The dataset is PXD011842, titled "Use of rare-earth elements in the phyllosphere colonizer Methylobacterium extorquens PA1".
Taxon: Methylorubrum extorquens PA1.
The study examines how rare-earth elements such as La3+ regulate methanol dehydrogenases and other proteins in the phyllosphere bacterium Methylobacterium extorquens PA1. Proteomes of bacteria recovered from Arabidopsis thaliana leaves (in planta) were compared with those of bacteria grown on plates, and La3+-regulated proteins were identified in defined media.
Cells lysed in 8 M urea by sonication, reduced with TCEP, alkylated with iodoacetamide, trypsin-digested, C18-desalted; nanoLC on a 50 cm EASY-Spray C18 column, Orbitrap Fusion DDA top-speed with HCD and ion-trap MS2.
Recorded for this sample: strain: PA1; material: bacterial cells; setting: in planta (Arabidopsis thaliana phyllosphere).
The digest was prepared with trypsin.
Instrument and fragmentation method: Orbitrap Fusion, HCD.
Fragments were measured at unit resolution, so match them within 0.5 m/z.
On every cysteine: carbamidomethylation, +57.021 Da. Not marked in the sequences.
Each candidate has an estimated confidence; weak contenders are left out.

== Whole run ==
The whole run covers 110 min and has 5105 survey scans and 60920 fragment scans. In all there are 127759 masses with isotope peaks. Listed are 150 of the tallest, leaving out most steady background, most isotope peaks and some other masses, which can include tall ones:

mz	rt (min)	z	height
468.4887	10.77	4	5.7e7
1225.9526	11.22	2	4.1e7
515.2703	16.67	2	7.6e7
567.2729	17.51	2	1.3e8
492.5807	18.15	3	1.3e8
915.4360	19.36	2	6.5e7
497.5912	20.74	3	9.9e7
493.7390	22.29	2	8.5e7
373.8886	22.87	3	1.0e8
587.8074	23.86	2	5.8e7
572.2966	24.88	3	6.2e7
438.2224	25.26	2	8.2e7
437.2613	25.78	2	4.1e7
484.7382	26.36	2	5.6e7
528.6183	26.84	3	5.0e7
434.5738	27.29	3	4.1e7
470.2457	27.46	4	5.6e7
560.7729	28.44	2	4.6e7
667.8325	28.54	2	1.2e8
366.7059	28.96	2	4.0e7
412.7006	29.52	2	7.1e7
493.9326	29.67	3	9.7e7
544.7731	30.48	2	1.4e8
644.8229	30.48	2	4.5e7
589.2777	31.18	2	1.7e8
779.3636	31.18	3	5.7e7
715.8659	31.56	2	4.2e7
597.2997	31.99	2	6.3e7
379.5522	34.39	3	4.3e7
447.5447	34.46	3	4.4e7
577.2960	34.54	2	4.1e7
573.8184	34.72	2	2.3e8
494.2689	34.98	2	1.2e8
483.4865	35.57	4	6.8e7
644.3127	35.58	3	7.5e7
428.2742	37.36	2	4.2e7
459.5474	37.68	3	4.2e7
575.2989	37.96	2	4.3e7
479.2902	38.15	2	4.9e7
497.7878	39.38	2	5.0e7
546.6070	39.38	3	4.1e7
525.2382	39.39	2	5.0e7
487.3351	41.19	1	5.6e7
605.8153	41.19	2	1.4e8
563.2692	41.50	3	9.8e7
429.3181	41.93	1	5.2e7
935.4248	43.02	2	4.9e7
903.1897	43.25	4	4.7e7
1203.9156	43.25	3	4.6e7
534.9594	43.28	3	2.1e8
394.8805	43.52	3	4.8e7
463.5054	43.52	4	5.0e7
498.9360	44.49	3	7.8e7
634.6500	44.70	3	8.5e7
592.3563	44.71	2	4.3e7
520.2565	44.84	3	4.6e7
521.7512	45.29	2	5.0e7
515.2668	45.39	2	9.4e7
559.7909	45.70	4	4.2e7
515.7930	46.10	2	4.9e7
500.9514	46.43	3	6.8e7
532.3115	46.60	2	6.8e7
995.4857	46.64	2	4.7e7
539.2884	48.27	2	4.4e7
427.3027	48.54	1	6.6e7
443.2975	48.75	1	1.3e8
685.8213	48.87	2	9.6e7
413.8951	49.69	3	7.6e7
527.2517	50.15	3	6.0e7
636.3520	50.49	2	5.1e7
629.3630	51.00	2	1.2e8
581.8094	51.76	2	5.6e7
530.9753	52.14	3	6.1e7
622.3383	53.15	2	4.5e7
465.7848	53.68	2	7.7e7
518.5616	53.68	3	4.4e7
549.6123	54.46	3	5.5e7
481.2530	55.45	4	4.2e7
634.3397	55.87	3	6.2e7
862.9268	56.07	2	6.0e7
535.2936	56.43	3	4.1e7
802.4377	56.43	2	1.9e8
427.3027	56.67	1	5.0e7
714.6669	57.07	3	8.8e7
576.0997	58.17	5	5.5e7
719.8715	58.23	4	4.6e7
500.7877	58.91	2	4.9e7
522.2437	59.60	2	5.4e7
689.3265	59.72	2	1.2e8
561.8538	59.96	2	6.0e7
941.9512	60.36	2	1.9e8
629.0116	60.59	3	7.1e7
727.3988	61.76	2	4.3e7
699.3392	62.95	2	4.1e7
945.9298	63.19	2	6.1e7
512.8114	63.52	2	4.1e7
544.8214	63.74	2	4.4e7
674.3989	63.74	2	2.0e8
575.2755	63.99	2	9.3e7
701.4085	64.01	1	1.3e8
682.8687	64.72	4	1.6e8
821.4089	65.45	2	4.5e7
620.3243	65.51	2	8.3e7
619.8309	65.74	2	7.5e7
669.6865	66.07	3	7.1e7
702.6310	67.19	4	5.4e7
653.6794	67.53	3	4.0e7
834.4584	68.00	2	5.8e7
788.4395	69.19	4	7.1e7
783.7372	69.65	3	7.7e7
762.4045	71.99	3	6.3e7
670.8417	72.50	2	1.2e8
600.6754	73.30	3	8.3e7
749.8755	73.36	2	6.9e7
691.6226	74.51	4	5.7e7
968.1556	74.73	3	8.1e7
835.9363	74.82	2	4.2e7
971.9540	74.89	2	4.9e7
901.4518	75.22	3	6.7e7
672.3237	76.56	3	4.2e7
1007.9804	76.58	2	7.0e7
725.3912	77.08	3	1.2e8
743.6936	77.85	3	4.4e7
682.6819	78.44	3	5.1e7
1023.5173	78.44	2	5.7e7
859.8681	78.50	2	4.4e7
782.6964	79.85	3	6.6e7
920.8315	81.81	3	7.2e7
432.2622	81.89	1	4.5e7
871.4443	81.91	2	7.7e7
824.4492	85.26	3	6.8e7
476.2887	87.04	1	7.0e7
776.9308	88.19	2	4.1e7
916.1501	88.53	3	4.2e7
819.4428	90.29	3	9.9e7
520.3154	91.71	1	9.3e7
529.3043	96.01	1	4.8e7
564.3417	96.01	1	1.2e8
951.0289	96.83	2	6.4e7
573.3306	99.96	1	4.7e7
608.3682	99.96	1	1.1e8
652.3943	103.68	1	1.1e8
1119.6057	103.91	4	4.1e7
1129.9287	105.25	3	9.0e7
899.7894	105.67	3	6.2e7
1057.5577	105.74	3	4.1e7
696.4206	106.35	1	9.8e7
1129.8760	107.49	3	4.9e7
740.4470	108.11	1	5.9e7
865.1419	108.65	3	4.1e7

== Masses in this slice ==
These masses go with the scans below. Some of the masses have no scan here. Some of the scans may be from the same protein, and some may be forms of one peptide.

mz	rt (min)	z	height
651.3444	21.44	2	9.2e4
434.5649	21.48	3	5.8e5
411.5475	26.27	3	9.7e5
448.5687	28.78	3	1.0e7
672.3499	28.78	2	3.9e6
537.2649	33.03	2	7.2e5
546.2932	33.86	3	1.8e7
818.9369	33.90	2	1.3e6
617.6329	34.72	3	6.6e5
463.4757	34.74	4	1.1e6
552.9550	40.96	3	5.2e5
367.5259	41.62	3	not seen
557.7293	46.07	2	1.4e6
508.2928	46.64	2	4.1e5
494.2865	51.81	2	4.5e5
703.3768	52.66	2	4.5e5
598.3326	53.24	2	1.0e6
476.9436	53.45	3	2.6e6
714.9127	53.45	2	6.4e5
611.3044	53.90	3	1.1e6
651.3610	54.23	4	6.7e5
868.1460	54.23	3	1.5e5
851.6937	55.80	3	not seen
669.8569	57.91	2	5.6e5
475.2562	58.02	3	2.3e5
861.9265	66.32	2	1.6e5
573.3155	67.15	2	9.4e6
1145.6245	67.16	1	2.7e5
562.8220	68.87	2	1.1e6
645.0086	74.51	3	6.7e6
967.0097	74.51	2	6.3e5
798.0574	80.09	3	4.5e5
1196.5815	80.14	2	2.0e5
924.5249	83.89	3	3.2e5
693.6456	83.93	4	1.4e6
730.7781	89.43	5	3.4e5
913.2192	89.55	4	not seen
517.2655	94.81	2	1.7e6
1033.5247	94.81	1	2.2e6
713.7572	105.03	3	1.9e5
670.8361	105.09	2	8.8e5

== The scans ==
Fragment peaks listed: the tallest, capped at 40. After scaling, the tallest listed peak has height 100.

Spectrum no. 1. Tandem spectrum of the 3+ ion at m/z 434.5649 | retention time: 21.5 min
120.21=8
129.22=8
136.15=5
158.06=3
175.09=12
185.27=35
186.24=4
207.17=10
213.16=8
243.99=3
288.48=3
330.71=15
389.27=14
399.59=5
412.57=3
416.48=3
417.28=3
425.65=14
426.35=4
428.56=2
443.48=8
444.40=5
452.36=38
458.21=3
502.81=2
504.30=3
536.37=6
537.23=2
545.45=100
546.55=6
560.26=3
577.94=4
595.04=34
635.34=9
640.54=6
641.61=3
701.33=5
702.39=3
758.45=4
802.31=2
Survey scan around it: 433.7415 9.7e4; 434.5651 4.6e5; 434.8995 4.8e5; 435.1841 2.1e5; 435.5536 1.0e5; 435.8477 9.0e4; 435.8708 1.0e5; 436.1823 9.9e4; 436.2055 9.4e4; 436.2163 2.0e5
Possible peptides:
1. LVADQDRDTIR: 99%
Source protein: TolC family outer membrane protein (KEC54_26850, A0AAX3WGI4, Methylorubrum extorquens)
Fragment annotation: y1-NH3 (158.06), y1 (175.09), a2 (185.27), b2 (213.16), y5(2+) (330.71), y3 (389.27), y7-H2O(2+) (443.48), y7(2+) (452.36), y4 (504.30), y9(2+) (545.45), y10(2+) (595.04)

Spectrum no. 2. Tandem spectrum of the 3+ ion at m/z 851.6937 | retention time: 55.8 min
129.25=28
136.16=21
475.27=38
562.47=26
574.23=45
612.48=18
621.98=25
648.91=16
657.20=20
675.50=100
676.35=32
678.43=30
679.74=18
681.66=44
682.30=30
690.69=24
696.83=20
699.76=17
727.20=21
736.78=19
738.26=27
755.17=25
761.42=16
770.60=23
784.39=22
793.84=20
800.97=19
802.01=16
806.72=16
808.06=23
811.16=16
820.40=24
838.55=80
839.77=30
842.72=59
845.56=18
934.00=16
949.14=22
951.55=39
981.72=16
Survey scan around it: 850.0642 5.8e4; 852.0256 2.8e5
Possible peptides:
1. LGACPHDCPDTCSMIYTVENGR: 90%
Source protein: Molybdopterin oxidoreductase (BK022_12205, A0A1S1P760, Methylorubrum extorquens)
Fragment annotation: immonium Y (136.16), y4 (475.27), b10(2+) (562.47), y5 (574.23), y6 (675.50), y6 isotope (676.35), y7-H2O (820.40), y7 (838.55), y8 (951.55), b17-H2O(2+) (981.72)

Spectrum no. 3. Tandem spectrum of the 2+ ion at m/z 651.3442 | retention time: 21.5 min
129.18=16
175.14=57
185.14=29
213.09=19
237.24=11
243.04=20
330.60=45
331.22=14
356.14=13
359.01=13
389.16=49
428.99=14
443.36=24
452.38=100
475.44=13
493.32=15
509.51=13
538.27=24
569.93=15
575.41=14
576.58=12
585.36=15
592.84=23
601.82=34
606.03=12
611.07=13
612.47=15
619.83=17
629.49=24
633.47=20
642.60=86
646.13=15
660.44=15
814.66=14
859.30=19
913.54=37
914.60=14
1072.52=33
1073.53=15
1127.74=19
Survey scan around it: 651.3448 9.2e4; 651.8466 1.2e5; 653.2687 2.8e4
The same neutral mass as scan 1, at another charge and at about the same time. Recurring here: scan 1's b2, y1, y3, y5(2+) and y7(2+).
Possible peptides:
1. LVADQDRDTIR: 99%
Source protein: TolC family outer membrane protein (KEC54_26850, A0AAX3WGI4, Methylorubrum extorquens)
Fragment annotation: y1 (175.14), a2 (185.14), b2 (213.09), y5(2+) (330.60), y3 (389.16), y7(2+) (452.38), parent-H2O(2+) (642.60), y5 (660.44), b8 (913.54), b8 isotope (914.60), y9-NH3 (1072.52), y9-NH3 isotope (1073.53), b10 (1127.74)

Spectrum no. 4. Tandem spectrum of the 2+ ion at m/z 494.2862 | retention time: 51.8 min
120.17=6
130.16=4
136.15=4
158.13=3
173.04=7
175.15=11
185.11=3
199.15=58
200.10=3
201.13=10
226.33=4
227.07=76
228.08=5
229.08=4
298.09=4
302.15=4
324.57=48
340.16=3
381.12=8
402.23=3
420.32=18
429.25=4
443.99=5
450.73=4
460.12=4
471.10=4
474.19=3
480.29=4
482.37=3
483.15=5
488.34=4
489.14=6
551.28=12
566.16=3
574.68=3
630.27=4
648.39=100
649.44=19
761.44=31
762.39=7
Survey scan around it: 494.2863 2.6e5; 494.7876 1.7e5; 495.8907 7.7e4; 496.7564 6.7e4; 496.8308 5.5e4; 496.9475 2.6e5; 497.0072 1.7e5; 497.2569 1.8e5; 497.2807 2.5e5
Possible peptides:
1. ILLPMSSAR: 99%
Source protein: histidine kinase (KEC54_15790, A0AAX3W9I7, Methylorubrum extorquens)
Fragment annotation: y1-NH3 (158.13), y1 (175.15), a2 (199.15), b2 (227.07), y6(2+) (324.57), b3 (340.16), y7(2+) (381.12), y4-H2O (402.23), y4 (420.32), y5 (551.28), y6-H2O (630.27), y6 (648.39), y6 isotope (649.44), y7 (761.44), y7 isotope (762.39)

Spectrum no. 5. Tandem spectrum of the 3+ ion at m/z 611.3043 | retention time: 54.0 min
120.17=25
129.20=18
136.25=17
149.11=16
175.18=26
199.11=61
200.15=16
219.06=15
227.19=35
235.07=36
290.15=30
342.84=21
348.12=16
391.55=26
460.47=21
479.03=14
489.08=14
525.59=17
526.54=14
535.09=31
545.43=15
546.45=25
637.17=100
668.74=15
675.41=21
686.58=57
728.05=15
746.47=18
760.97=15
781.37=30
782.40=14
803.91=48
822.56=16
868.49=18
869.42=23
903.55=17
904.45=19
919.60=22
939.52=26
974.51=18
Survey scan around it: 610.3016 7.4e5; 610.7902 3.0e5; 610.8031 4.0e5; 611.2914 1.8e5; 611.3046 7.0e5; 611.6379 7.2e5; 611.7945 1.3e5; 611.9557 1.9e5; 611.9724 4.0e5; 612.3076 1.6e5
Possible peptides:
1. ILAYVGFEASPHEGADR: 99%
Source protein: Histidine--tRNA ligase (hisS, A0AAX3WJ73, Methylorubrum extorquens)
Fragment annotation: immonium F (120.17), immonium Y (136.25), y1 (175.18), a2 (199.11), b2 (227.19), y2 (290.15), y6(2+) (342.84), y10(2+) (535.09), y12(2+) (637.17), y13(2+) (686.58), b7-H2O (746.47), y7 (781.37), y7 isotope (782.40), y8 (868.49), y9 (939.52)

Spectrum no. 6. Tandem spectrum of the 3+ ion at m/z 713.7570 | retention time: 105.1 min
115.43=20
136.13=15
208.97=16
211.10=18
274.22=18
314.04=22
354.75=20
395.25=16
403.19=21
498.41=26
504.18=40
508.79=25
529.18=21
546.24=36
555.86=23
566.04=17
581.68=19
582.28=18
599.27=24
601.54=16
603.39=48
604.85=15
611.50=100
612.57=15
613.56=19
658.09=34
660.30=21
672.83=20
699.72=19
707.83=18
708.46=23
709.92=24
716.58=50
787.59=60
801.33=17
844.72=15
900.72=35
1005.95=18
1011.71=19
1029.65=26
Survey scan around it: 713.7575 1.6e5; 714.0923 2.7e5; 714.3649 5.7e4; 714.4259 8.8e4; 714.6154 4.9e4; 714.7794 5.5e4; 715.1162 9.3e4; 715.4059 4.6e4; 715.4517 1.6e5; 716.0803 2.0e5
Possible peptides:
1. LRDIIPFSSPIIALVTEVR: 99%
Source protein: histidine kinase (KEC54_15790, A0AAX3W9I7, Methylorubrum extorquens)
Fragment annotation: y2 (274.22), b6(2+) (354.75), y3 (403.19), b4 (498.41), y4 (504.18), y10(2+) (555.86), y11(2+) (599.27), y5 (603.39), b5 (611.50), b5 isotope (612.57), b6 (708.46), y6 or y13(2+) (716.58), y7 (787.59), y8 (900.72), b9-H2O (1011.71), b9 (1029.65)

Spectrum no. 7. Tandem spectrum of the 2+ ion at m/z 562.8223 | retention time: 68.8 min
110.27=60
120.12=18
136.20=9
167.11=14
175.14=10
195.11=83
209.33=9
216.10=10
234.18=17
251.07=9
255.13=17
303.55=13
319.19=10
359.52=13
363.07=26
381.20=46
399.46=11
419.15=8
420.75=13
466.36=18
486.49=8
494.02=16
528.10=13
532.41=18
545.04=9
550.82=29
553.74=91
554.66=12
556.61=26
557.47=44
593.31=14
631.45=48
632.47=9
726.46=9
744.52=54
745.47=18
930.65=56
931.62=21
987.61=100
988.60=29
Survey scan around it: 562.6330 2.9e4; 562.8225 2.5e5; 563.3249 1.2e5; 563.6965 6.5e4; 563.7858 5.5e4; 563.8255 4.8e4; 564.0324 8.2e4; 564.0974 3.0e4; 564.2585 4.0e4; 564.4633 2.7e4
Possible peptides:
1. HGWLVLFPR: 99%
Source protein: Alpha/beta hydrolase (TK0001_2256, A0A2N9AND5, Methylorubrum extorquens)
Fragment annotation: immonium F (120.12), a2 (167.11), y1 (175.14), b2 (195.11), y2-NH3 (255.13), b3 (381.20), y3 (419.15), y4 (532.41), parent-H2O(2+) (553.74), b5 (593.31), y5 (631.45), y5 isotope (632.47), y6-H2O (726.46), y6 (744.52), y6 isotope (745.47), y7 (930.65), y7 isotope (931.62), y8 (987.61), y8 isotope (988.60)

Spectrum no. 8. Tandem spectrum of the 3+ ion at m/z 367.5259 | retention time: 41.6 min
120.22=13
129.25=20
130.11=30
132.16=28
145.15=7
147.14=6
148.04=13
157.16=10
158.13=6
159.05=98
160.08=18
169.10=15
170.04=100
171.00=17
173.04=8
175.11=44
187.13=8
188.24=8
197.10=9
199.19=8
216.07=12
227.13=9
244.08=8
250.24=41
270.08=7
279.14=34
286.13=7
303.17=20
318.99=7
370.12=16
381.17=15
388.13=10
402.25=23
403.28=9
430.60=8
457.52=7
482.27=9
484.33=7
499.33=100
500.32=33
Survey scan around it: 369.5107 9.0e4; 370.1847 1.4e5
Possible peptides:
1. WGDGWPVKR: 95%
Source protein: Alpha/beta hydrolase (TK0001_2256, A0A2N9AND5, Methylorubrum extorquens)
Fragment annotation: y1-H2O (157.16), immonium W (159.05), y1 (175.11), a2 (216.07), b2 (244.08), y4(2+) (250.24), y2-NH3 (286.13), y2 (303.17), y3 (402.25), y3 isotope (403.28), y4 (499.33), y4 isotope (500.32)

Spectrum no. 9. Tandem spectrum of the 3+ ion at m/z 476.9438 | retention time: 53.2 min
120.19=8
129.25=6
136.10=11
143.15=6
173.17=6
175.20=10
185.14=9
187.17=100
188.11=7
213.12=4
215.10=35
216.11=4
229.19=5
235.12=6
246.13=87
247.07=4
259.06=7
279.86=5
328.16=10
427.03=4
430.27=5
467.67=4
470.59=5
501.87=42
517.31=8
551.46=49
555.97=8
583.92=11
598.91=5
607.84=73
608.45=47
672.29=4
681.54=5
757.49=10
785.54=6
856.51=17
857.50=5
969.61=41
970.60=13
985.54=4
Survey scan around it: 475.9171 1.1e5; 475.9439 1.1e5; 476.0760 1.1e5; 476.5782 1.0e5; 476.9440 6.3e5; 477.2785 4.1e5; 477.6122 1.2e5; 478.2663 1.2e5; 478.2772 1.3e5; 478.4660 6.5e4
Possible peptides:
1. TLLVTVIGDRDAR: 99%
Source protein: Alpha/beta hydrolase (TK0001_2256, A0A2N9AND5, Methylorubrum extorquens)
Fragment annotation: y1 (175.20), a2 (187.17), b2 (215.10), y2-NH3 (229.19), y2 (246.13), y4(2+) (259.06), b3 (328.16), y9(2+) (501.87), y4 (517.31), y10(2+) (551.46), y11-H2O(2+) (598.91), y11(2+) (607.84), y6-NH3 (672.29), y9-NH3 (985.54)

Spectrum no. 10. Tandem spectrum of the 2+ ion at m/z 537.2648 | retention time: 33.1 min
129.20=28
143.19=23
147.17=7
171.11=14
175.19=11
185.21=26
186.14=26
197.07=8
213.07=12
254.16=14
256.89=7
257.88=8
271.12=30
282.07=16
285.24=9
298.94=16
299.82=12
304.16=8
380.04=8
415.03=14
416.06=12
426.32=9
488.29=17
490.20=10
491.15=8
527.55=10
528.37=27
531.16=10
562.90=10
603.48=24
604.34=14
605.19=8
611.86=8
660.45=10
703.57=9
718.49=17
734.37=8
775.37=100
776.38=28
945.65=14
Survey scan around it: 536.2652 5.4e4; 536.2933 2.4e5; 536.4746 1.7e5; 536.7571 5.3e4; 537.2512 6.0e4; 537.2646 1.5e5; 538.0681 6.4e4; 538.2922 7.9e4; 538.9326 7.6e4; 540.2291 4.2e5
Possible peptides:
1. GAGLGDDAIER: 99%
Source protein: Histidine--tRNA ligase (hisS, A0AAX3WJ73, Methylorubrum extorquens)
Fragment annotation: b2 (129.20), y1 (175.19), b3 (186.14), a4 (271.12), y2 (304.16), y4 (488.29), parent-H2O(2+) (528.37), y5 (603.48), y6 (718.49), y7 (775.37), y7 isotope (776.38), y9 (945.65)

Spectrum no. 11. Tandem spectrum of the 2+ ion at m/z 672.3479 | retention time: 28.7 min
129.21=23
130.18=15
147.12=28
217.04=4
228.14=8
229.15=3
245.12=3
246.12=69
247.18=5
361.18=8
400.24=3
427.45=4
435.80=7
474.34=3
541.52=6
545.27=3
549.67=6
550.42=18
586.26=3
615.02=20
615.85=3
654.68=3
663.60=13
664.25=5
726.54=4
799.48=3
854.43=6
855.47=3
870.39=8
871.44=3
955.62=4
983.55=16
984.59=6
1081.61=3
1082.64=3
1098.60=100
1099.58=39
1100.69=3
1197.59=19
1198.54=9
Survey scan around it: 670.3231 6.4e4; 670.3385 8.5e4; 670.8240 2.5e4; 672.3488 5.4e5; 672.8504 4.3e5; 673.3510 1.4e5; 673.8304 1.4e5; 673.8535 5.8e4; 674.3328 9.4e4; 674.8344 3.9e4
Possible peptides:
1. DEQGRVNALDVK: 99%
Source protein: Co-chaperonin GroES (groS, A0A2N9AI53, Methylorubrum extorquens)
Fragment annotation: y1-H2O (129.21), y1 (147.12), a2 (217.04), y2-H2O (228.14), b2 (245.12), y2 (246.12), y3 (361.18), b7(2+) (400.24), b8(2+) (435.80), y4 (474.34), y5 (545.27), y10(2+) (550.42), b5 (586.26), y11(2+) (615.02), parent-H2O(2+) (663.60), b7 (799.48), b8 (870.39), b8 isotope (871.44), b9 (983.55), b9 isotope (984.59), y10-NH3 (1082.64), b10 (1098.60), y10 (1099.58), y10 isotope (1100.69), b11 (1197.59), b11 isotope (1198.54)

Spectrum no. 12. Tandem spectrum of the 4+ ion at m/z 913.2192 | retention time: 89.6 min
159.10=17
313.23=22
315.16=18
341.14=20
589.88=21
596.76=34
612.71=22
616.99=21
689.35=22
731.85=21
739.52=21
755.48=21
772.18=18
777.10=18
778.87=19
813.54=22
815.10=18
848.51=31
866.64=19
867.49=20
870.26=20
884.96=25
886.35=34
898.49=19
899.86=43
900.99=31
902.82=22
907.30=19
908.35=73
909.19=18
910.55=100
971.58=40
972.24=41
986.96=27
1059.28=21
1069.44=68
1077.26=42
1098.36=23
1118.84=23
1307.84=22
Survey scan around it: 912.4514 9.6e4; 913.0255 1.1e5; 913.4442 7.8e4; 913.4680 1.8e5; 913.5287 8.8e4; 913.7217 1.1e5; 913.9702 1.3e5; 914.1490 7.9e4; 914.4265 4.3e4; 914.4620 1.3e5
Possible peptides:
1. AGPAPEGGRPVAVFLHAWGAPNPQAYGAWIDHLAR: 60%
Source protein: Alpha/beta hydrolase (TK0001_2256, A0A2N9AND5, Methylorubrum extorquens), if the peptide is right
Fragment annotation: immonium W (159.10), y3-H2O (341.14), b16(2+) (778.87), b18-H2O(2+) (898.49), b18(2+) (907.30), y7 (910.55), b20(2+) (971.58), b22(2+) (1077.26), y31(3+) (1118.84)

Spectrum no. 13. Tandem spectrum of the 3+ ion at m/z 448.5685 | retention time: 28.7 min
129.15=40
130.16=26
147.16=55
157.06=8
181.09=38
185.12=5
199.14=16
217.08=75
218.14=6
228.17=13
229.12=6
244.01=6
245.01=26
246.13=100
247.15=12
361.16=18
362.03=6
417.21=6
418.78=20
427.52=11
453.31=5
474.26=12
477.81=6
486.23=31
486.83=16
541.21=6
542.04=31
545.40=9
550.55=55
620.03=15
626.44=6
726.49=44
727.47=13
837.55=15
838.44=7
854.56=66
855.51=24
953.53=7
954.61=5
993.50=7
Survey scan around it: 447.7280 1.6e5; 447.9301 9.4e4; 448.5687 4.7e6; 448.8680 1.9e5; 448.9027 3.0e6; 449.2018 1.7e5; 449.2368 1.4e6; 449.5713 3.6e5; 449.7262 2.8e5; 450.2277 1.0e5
The same neutral mass as scan 11, at another charge and at about the same time. Shared peaks include scan 11's b2, y1, y2, y3, y4, y5 and y10(2+).
Possible peptides:
1. DEQGRVNALDVK: 99%
Source protein: Co-chaperonin GroES (groS, A0A2N9AI53, Methylorubrum extorquens)
Fragment annotation: y1-H2O (129.15), y1 (147.16), y3(2+) (181.09), a2 (217.08), y2-H2O (228.17), b2 (245.01), y2 (246.13), y3 (361.16), y3 isotope (362.03), y4 (474.26), y9(2+) (486.23), y5 (545.40), y10(2+) (550.55), y9-H2O (953.53), y9-H2O isotope (954.61)

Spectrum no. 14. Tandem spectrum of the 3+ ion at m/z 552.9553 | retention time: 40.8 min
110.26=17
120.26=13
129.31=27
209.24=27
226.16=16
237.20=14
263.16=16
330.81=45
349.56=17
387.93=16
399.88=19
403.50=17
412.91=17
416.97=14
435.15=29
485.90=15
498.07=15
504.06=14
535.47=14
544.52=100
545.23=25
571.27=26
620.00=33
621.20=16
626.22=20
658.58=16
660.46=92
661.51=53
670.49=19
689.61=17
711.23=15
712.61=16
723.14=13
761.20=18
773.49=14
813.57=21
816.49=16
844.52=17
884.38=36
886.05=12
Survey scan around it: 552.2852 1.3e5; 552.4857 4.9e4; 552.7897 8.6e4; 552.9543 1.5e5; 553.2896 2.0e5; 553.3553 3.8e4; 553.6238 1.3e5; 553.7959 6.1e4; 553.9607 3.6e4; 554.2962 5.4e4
Possible peptides:
1. HVAENFDAIPKPYR: 90%
Source protein: Histidine--tRNA ligase (hisS, A0AAX3WJ73, Methylorubrum extorquens)
Fragment annotation: immonium F (120.26), a2 (209.24), b2 (237.20), y5(2+) (330.81), y3 (435.15), y5 or b12(2+) (660.46), y12(2+) (711.23), y6 (773.49), b7 (813.57), y7 (844.52), b8 (884.38)

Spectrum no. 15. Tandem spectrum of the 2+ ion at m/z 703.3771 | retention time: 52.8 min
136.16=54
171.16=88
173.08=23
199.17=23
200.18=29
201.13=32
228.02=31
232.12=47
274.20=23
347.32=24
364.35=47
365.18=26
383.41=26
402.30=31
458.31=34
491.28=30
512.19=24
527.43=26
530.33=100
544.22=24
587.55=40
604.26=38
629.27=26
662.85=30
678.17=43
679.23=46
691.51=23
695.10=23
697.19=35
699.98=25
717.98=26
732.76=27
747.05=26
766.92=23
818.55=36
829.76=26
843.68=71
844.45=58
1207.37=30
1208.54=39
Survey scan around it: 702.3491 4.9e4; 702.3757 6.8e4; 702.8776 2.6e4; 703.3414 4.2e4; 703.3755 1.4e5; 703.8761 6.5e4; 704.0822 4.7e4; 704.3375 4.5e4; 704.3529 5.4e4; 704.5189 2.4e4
Possible peptides:
1. VVNSYDVVQAVGR: 99%
Source protein: TolC family outer membrane protein (KEC54_26850, A0AAX3WGI4, Methylorubrum extorquens)
Fragment annotation: immonium Y (136.16), a2 (171.16), b2 (199.17), y2 (232.12), b4-NH3 (383.41), y4 (402.30), y5-H2O (512.19), y5 (530.33), y11(2+) (604.26), y6 (629.27), b6 (678.17), y8 (843.68), y11 (1207.37)

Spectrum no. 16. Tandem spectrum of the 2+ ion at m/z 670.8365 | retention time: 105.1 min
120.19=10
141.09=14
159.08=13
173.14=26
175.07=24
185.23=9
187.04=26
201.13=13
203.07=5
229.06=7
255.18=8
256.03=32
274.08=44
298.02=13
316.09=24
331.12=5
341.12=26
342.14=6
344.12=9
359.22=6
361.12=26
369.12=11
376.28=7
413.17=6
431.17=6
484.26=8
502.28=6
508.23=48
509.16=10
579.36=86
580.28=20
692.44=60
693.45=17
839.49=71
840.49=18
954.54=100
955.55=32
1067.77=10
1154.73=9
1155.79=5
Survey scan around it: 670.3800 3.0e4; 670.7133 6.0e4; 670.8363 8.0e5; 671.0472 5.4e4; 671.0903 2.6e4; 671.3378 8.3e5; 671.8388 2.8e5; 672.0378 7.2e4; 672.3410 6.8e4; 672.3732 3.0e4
Possible peptides:
1. ADSLDFLAFWR: 99%
Source protein: Alpha/beta hydrolase (TK0001_2256, A0A2N9AND5, Methylorubrum extorquens)
Fragment annotation: immonium F (120.19), y1 (175.07), b2 (187.04), b3-H2O (256.03), b3 (274.08), y2-NH3 (344.12), a4 (359.22), y2 (361.12), b4-H2O (369.12), b5-H2O (484.26), b5 (502.28), y3 (508.23), y3 isotope (509.16), y4 (579.36), y4 isotope (580.28), y5 (692.44), y5 isotope (693.45), y6 (839.49), y6 isotope (840.49), y7 (954.54), y7 isotope (955.55), y8 (1067.77), y9 (1154.73), y9 isotope (1155.79)

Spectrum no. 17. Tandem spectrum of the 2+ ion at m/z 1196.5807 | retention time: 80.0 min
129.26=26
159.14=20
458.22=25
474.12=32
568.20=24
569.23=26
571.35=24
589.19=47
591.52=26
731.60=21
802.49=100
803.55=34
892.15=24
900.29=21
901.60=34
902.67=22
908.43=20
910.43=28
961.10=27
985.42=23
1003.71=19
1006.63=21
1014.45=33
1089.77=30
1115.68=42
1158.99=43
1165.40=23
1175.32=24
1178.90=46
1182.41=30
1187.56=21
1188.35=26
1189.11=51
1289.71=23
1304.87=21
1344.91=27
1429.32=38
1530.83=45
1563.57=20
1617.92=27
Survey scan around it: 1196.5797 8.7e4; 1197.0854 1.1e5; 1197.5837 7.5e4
Possible peptides:
1. WSADMALSGEQTTLVSQINNAR: 90%
Source protein: Alpha/beta hydrolase (TK0001_2256, A0A2N9AND5, Methylorubrum extorquens)
Fragment annotation: y4 (474.12), y7 (802.49), y7 isotope (803.55), y8 (901.60), y8 isotope (902.67), y9 (1014.45), y10 (1115.68), parent-H2O(2+) (1187.56), y12 (1344.91), y14 (1530.83), y15 (1617.92)

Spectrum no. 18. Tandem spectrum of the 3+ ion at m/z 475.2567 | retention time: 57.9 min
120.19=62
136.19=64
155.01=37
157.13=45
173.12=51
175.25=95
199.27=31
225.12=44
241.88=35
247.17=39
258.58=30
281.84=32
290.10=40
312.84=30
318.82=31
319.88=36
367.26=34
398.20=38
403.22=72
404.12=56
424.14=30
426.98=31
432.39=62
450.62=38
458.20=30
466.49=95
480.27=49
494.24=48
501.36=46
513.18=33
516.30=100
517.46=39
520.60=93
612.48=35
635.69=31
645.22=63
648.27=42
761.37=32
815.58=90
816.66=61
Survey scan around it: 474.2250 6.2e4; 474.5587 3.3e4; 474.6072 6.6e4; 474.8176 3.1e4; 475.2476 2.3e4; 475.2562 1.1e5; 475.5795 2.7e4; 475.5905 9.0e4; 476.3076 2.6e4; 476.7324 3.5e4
Possible peptides:
1. EAALSHGLELLDR: 99%
Source protein: histidine kinase (TK0001_0898, A0A2N9AK15, Methylorubrum extorquens)
Fragment annotation: y1-H2O (157.13), a2 (173.12), y1 (175.25), y4(2+) (258.58), y2 (290.10), y3 (403.22), y12(3+) (432.39), y4 (516.30), y4 isotope (517.46), y9(2+) (520.60), y11(2+) (612.48), y5 (645.22), y7 (815.58), y7 isotope (816.66)

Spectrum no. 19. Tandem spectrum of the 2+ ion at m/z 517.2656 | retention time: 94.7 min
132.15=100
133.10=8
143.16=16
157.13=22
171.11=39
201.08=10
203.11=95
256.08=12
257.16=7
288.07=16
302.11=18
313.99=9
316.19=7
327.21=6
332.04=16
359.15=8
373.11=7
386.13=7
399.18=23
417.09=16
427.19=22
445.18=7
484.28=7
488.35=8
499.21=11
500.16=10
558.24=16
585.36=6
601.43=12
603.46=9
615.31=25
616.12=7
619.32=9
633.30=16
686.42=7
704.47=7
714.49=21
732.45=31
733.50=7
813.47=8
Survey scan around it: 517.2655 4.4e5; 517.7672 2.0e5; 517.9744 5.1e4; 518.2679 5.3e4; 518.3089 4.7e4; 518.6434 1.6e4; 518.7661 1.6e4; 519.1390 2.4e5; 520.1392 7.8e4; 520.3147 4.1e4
Possible peptides:
1. ESDIMGVVAL: 99%
Source protein: Co-chaperonin GroES (groS, A0A2N9AI53, Methylorubrum extorquens)
Fragment annotation: y1 (132.15), y2 (203.11), y3 (302.11), b3-H2O (313.99), b3 (332.04), a4 (417.09), b4-H2O (427.19), b4 (445.18), b5-H2O (558.24), b6-H2O (615.31), b6-H2O isotope (616.12), b6 (633.30), a7 (704.47), b7 (732.45), b7 isotope (733.50), b8-H2O (813.47)

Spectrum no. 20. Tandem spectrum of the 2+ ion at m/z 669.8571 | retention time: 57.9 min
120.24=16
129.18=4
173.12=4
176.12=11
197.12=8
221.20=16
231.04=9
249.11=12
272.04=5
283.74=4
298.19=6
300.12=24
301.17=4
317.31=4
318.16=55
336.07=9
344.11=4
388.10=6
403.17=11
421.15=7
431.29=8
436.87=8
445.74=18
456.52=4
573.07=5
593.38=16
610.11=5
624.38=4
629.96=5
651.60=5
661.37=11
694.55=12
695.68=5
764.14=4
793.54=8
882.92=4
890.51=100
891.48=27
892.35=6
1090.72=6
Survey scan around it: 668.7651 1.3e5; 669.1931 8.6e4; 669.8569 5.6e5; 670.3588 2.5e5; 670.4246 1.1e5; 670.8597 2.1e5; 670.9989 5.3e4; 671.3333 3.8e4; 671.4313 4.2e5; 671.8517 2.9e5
Possible peptides:
1. FTSLPVTPYSAR: 99%
Source protein: TolC family outer membrane protein (KEC54_26850, A0AAX3WGI4, Methylorubrum extorquens)
Fragment annotation: a2 (221.20), b2-H2O (231.04), b2 (249.11), b3-H2O (318.16), b3 (336.07), b4-H2O (431.29), y8-H2O(2+) (436.87), y8(2+) (445.74), y5 (593.38), y6 (694.55), y6 isotope (695.68), y7 (793.54), y8 (890.51), y8 isotope (891.48), y10 (1090.72)

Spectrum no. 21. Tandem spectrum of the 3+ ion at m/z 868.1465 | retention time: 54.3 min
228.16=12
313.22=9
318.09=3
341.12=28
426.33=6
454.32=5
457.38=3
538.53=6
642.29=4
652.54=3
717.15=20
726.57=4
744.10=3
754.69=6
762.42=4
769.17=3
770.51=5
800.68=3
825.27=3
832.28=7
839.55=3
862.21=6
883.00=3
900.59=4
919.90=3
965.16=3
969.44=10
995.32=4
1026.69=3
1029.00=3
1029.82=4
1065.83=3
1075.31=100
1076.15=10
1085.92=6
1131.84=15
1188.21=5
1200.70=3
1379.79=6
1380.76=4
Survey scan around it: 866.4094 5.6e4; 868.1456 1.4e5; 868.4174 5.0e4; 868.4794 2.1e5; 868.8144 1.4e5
Possible peptides:
1. GGIIIPDTAKEKPQEGEIVAVGPGAR: 90%
Source protein: Co-chaperonin GroES (groS, A0A2N9AI53, Methylorubrum extorquens)
Fragment annotation: b3 (228.16), a4 (313.22), b4 (341.12), a5 (426.33), b5 (454.32), y5 (457.38), y21(3+) (717.15), y8 (726.57), y9 (839.55), parent-H2O(3+) (862.21), y19(2+) (969.44), y20(2+) (1026.69), y21(2+) (1075.31), y22(2+) (1131.84), y23(2+) (1188.21), y14 (1379.79), y14 isotope (1380.76)

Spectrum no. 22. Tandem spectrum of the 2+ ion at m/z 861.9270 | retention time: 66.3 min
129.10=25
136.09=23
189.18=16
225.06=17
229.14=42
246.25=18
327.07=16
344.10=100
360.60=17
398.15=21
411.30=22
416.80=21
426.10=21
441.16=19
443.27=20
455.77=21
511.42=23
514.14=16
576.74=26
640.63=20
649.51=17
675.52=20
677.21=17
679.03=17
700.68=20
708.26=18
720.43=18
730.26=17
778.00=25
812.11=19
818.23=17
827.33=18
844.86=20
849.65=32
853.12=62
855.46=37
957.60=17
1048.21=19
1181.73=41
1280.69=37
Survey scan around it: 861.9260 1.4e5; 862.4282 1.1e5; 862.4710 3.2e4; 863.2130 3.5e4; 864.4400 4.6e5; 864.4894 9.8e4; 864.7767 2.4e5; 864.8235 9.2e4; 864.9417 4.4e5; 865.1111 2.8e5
Possible peptides:
1. NNDVVFTWNGTTAGVK: 90%
Source protein: phosphoserine transaminase (BK022_21520, A0A1S1P3F0, Methylorubrum extorquens)
Fragment annotation: y1-H2O (129.10), b2 (229.14), y2 (246.25), b3-NH3 (327.07), b3 (344.10), b4-NH3 (426.10), b4 (443.27), parent-H2O(2+) (853.12), y11 (1181.73), y12 (1280.69)

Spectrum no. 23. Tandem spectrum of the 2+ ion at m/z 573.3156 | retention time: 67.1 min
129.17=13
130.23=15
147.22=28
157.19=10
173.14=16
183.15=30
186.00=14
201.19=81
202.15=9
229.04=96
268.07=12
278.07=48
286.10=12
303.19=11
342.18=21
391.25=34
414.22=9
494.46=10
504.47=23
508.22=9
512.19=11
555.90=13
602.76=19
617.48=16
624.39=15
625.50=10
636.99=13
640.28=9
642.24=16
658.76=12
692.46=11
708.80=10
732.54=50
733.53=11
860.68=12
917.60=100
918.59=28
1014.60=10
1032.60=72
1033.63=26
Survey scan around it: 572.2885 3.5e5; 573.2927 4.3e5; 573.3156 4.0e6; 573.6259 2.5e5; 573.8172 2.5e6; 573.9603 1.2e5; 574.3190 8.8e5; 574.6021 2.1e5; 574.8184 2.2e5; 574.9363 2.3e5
Possible peptides:
1. IDGQDLLIMK: 99%
Source protein: Co-chaperonin GroES (groS, A0A2N9AI53, Methylorubrum extorquens)
Fragment annotation: y1-H2O (129.17), y1-NH3 (130.23), y1 (147.22), a2 (201.19), b2 (229.04), b3-H2O (268.07), y2 (278.07), b3 (286.10), y3 (391.25), b4 (414.22), y4 (504.47), b5-NH3 (512.19), y5 (617.48), b6-H2O (624.39), b6 (642.24), y6 (732.54), y6 isotope (733.53), y7 (860.68), y8 (917.60), y8 isotope (918.59), y9-H2O (1014.60), y9 (1032.60), y9 isotope (1033.63)

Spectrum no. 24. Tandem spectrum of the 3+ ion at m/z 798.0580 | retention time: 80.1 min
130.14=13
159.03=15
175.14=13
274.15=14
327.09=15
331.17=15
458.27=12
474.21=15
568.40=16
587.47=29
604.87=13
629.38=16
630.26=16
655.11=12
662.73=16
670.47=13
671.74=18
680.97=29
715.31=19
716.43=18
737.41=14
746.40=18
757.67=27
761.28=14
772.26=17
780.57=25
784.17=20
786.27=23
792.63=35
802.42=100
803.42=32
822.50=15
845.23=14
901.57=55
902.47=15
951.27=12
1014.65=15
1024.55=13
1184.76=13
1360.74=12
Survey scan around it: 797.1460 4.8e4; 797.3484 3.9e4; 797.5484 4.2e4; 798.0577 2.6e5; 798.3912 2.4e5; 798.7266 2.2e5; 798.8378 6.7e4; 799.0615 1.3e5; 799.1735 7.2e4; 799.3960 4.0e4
Same neutral mass as scan 17, in a different charge state and at about the same time. The peaks in common include that scan's y4, y7, y8 and y9.
Possible peptides:
1. WSADMALSGEQTTLVSQINNAR: 99%
Source protein: Alpha/beta hydrolase (TK0001_2256, A0A2N9AND5, Methylorubrum extorquens)
Fragment annotation: y1 (175.14), b2 (274.15), b3-H2O (327.09), y4 (474.21), y5 (587.47), b12-H2O(2+) (630.26), b13-H2O(2+) (680.97), y6 (715.31), y13(2+) or b14-H2O(2+) (737.41), b14(2+) (746.40), y7 (802.42), y7 isotope (803.42), y8 (901.57), y8 isotope (902.47), b18-H2O(2+) (951.27), y9 (1014.65), y19(2+) (1024.55), b13-H2O (1360.74)

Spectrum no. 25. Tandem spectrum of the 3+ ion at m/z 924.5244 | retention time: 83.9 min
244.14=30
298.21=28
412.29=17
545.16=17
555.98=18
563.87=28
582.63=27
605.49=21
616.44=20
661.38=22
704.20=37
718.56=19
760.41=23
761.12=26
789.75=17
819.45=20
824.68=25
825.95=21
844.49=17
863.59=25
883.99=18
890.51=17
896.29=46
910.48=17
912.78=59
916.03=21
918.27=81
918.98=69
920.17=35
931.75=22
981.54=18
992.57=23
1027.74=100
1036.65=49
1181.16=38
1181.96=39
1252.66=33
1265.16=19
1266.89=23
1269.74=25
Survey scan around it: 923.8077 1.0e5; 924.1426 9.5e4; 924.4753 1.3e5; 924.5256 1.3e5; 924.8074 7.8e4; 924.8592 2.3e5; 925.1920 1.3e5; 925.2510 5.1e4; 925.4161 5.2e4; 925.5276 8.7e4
Possible peptides:
1. LALIGHLAGAPLAAHLAAEAAQEGLPAPK: 99%
Source protein: Alpha/beta hydrolase (TK0001_2256, A0A2N9AND5, Methylorubrum extorquens)
Fragment annotation: y2 (244.14), b3 (298.21), y4 (412.29), y11(2+) (555.98), b6 (605.49), b15(2+) (704.20), b7 (718.56), b16(2+) (760.41), b19(2+) (896.29), y9 (910.48), b20(2+) (931.75), y10 (981.54), y22(2+) (1027.74), y13 (1252.66), b27(2+) (1265.16), b14 (1269.74)

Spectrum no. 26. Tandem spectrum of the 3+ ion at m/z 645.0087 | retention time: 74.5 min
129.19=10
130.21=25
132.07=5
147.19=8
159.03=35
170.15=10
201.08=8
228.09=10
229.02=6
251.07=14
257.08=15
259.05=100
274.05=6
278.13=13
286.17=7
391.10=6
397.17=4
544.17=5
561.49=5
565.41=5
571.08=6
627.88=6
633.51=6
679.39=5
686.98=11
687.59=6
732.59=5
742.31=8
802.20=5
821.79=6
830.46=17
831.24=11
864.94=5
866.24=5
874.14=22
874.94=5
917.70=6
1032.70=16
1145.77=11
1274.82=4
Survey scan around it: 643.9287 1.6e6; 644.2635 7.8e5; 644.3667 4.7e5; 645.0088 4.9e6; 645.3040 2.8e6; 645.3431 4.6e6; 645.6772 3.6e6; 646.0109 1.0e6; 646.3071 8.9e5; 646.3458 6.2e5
Compared with scan 23, the neutral mass is about 787.39 Da heavier. The peaks in common include that scan's y1, y2, y3, y6, y8 and y9.
Possible peptides:
1. WSGTEVKIDGQDLLIMK: 99%
Source protein: Co-chaperonin GroES (groS, A0A2N9AI53, Methylorubrum extorquens)
Fragment annotation: y1-H2O (129.19), y1-NH3 (130.21), y1 (147.19), immonium W (159.03), b2-NH3 (257.08), b2 (274.05), y2 (278.13), y3 (391.10), b5 (561.49), y12(2+) (686.98), y6 (732.59), y13-H2O(2+) (742.31), y14(2+) (802.20), y15(2+) (830.46), y16-H2O(2+) (864.94), y16(2+) (874.14), y8 (917.70), y9 (1032.70), y10 (1145.77)

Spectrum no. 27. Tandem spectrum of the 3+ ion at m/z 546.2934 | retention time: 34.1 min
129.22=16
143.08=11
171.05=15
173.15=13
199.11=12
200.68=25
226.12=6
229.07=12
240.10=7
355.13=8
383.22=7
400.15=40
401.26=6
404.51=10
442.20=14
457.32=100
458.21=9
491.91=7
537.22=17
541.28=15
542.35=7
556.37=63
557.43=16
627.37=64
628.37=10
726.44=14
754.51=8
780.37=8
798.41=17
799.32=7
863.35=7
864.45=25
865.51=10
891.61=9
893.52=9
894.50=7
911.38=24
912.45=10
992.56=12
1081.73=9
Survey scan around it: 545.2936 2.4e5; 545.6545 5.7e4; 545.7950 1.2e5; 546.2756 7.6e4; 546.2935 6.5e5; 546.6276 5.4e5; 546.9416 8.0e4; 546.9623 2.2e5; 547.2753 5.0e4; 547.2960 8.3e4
Possible peptides:
1. EKPQEGEIVAVGPGAR: 99%
Source protein: Co-chaperonin GroES (groS, A0A2N9AI53, Methylorubrum extorquens)
Fragment annotation: y4(2+) (200.68), y2-NH3 or y5(2+) (229.07), b2-H2O (240.10), b3 (355.13), y4-NH3 (383.22), y4 (400.15), y4 isotope (401.26), y5 (457.32), y5 isotope (458.21), b10(2+) (541.28), y6 (556.37), y6 isotope (557.43), y7 (627.37), y7 isotope (628.37), y8 (726.44), y15(2+) (754.51), b7-H2O (780.37), b7 (798.41), b7 isotope (799.32), b8-H2O (893.52), b8 (911.38), b8 isotope (912.45), b9-H2O (992.56)

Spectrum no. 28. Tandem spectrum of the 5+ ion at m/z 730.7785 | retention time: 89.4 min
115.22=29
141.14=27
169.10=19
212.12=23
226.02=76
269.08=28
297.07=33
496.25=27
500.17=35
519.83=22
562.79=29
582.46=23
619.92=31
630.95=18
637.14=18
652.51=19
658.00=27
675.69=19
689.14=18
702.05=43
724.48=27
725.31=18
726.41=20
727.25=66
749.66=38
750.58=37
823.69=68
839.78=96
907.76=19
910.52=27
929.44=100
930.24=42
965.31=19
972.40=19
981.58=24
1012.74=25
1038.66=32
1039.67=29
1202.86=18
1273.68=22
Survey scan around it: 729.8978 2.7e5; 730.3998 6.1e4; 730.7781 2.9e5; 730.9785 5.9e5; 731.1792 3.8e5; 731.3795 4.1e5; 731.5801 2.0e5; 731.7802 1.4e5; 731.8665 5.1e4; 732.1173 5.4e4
Possible peptides:
1. AGPAPEGGRPVAVFLHAWGAPNPQAYGAWIDHLAR: 90%
Source protein: Alpha/beta hydrolase (TK0001_2256, A0A2N9AND5, Methylorubrum extorquens)
Fragment annotation: b3 (226.02), b4 (297.07), y4 (496.25), y9(2+) (519.83), b8 or y11(2+) (637.14), y6 (724.48), parent-H2O(5+) (727.25), y13(2+) (749.66), b18(2+) (907.76), y7 (910.52), b11-NH3 (972.40), y8 (981.58), y9 (1038.66)

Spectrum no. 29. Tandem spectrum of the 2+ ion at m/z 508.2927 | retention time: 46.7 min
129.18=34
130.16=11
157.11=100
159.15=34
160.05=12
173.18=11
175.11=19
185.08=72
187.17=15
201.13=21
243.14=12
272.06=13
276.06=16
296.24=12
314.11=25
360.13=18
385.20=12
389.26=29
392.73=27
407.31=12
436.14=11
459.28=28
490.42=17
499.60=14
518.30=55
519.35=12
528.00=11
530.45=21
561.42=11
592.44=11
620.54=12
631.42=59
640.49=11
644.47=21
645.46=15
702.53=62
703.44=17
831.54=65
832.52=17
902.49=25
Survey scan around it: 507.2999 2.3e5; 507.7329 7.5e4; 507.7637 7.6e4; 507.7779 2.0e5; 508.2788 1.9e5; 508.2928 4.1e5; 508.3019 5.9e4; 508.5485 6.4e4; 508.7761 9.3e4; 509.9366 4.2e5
Possible peptides:
1. LAEAIELTR: 99%
Source protein: phosphoserine transaminase (BK022_21520, A0A1S1P3F0, Methylorubrum extorquens)
Fragment annotation: a2 (157.11), y1 (175.11), b2 (185.08), y2 (276.06), b3-H2O (296.24), b3 (314.11), b4 (385.20), y3 (389.26), y4 (518.30), y4 isotope (519.35), y5 (631.42), y6 (702.53), y6 isotope (703.44), y7 (831.54), y7 isotope (832.52), y8 (902.49)

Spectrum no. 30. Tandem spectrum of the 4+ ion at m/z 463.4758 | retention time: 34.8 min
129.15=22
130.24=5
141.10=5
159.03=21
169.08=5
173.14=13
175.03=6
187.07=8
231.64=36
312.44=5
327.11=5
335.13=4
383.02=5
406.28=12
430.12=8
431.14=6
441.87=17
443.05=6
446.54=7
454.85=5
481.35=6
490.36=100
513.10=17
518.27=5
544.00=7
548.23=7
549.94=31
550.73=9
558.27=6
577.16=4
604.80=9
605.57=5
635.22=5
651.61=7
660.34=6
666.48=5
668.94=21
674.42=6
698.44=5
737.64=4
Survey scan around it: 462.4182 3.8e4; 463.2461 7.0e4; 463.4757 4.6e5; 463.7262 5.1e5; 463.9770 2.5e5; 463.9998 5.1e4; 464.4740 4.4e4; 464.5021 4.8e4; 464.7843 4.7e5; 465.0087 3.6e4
Possible peptides:
1. DAQSLKNDPAFSDMRR: 99%
Source protein: Alpha/beta hydrolase (TK0001_2256, A0A2N9AND5, Methylorubrum extorquens)
Fragment annotation: a2 (159.03), b2-H2O (169.08), y1 (175.03), b2 (187.07), y3(2+) (231.64), y6(2+) (406.28), y7(2+) (441.87), y8(2+) (490.36), y13(3+) (513.10), y4 (577.16), y10(2+) (604.80), y11(2+) (668.94)

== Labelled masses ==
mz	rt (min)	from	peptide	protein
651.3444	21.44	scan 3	LVADQDRDTIR	TolC family outer membrane protein (A0AAX3WGI4)
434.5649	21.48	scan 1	LVADQDRDTIR	TolC family outer membrane protein (A0AAX3WGI4)
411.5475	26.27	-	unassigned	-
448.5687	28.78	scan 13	DEQGRVNALDVK	groS
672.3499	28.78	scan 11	DEQGRVNALDVK	groS
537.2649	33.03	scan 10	GAGLGDDAIER	hisS
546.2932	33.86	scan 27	EKPQEGEIVAVGPGAR	groS
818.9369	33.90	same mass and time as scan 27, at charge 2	EKPQEGEIVAVGPGAR	groS
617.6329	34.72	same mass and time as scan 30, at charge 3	DAQSLKNDPAFSDMRR	Alpha/beta hydrolase (A0A2N9AND5)
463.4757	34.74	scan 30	DAQSLKNDPAFSDMRR	Alpha/beta hydrolase (A0A2N9AND5)
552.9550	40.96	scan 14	HVAENFDAIPKPYR	hisS
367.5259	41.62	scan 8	WGDGWPVKR	Alpha/beta hydrolase (A0A2N9AND5)
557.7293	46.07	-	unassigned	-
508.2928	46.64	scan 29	LAEAIELTR	phosphoserine transaminase (A0A1S1P3F0)
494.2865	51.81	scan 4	ILLPMSSAR	histidine kinase (A0AAX3W9I7)
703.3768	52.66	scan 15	VVNSYDVVQAVGR	TolC family outer membrane protein (A0AAX3WGI4)
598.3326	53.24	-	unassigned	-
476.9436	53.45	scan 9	TLLVTVIGDRDAR	Alpha/beta hydrolase (A0A2N9AND5)
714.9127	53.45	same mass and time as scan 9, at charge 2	TLLVTVIGDRDAR	Alpha/beta hydrolase (A0A2N9AND5)
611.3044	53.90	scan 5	ILAYVGFEASPHEGADR	hisS
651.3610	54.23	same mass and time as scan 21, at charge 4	GGIIIPDTAKEKPQEGEIVAVGPGAR	groS
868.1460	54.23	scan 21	GGIIIPDTAKEKPQEGEIVAVGPGAR	groS
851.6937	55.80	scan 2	LGACPHDCPDTCSMIYTVENGR	Molybdopterin oxidoreductase (A0A1S1P760)
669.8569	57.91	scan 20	FTSLPVTPYSAR	TolC family outer membrane protein (A0AAX3WGI4)
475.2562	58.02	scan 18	EAALSHGLELLDR	histidine kinase (A0A2N9AK15)
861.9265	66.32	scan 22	NNDVVFTWNGTTAGVK	phosphoserine transaminase (A0A1S1P3F0)
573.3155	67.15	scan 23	IDGQDLLIMK	groS
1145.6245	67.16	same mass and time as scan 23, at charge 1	IDGQDLLIMK	groS
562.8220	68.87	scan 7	HGWLVLFPR	Alpha/beta hydrolase (A0A2N9AND5)
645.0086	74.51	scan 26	WSGTEVKIDGQDLLIMK	groS
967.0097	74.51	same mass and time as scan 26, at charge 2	WSGTEVKIDGQDLLIMK	groS
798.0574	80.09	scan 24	WSADMALSGEQTTLVSQINNAR	Alpha/beta hydrolase (A0A2N9AND5)
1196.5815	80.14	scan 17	WSADMALSGEQTTLVSQINNAR	Alpha/beta hydrolase (A0A2N9AND5)
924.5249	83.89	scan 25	LALIGHLAGAPLAAHLAAEAAQEGLPAPK	Alpha/beta hydrolase (A0A2N9AND5)
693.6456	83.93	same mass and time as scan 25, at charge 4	LALIGHLAGAPLAAHLAAEAAQEGLPAPK	Alpha/beta hydrolase (A0A2N9AND5)
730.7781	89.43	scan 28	AGPAPEGGRPVAVFLHAWGAPNPQAYGAWIDHLAR	Alpha/beta hydrolase (A0A2N9AND5)
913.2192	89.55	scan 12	AGPAPEGGRPVAVFLHAWGAPNPQAYGAWIDHLAR (uncertain)	Alpha/beta hydrolase (A0A2N9AND5), if the peptide is right
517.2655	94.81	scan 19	ESDIMGVVAL	groS
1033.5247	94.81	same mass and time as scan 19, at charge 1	ESDIMGVVAL	groS
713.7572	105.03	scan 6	LRDIIPFSSPIIALVTEVR	histidine kinase (A0AAX3W9I7)
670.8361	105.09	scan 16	ADSLDFLAFWR	Alpha/beta hydrolase (A0A2N9AND5)

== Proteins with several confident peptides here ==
- Scans 1, 3, 15 and 20: 3 peptides of TolC family outer membrane protein (KEC54_26850, A0AAX3WGI4, Methylorubrum extorquens). These scans cover residues 376-386, 456-468 and 473-484 of its 503 residues.
- Scans 4 and 6: 2 peptides of histidine kinase (KEC54_15790, A0AAX3W9I7, Methylorubrum extorquens). These scans cover residues 58-76 and 360-368 of its 377 residues.
- Scans 5, 10 and 14: 3 peptides of Histidine--tRNA ligase (hisS, A0AAX3WJ73, Methylorubrum extorquens). These scans cover residues 94-107 and 228-255 of its 503 residues.
- Scans 7, 8, 9, 16, 17, 24, 25, 28 and 30: 8 peptides of Alpha/beta hydrolase (TK0001_2256, A0A2N9AND5, Methylorubrum extorquens). These scans cover residues 68-111, 151-179, 210-222, 293-325 and 339-363 of its 380 residues. Scan 12 may belong here too.
- Scans 11, 13, 19, 21, 23, 26 and 27: 6 peptides of Co-chaperonin GroES (groS, A0A2N9AI53, Methylorubrum extorquens). These scans cover residues 44-81 and 91-117 of its 117 residues.
- Scans 22 and 29: 2 peptides of phosphoserine transaminase (BK022_21520, A0A1S1P3F0, Methylorubrum extorquens). These scans cover residues 49-57 and 136-151 of its 391 residues.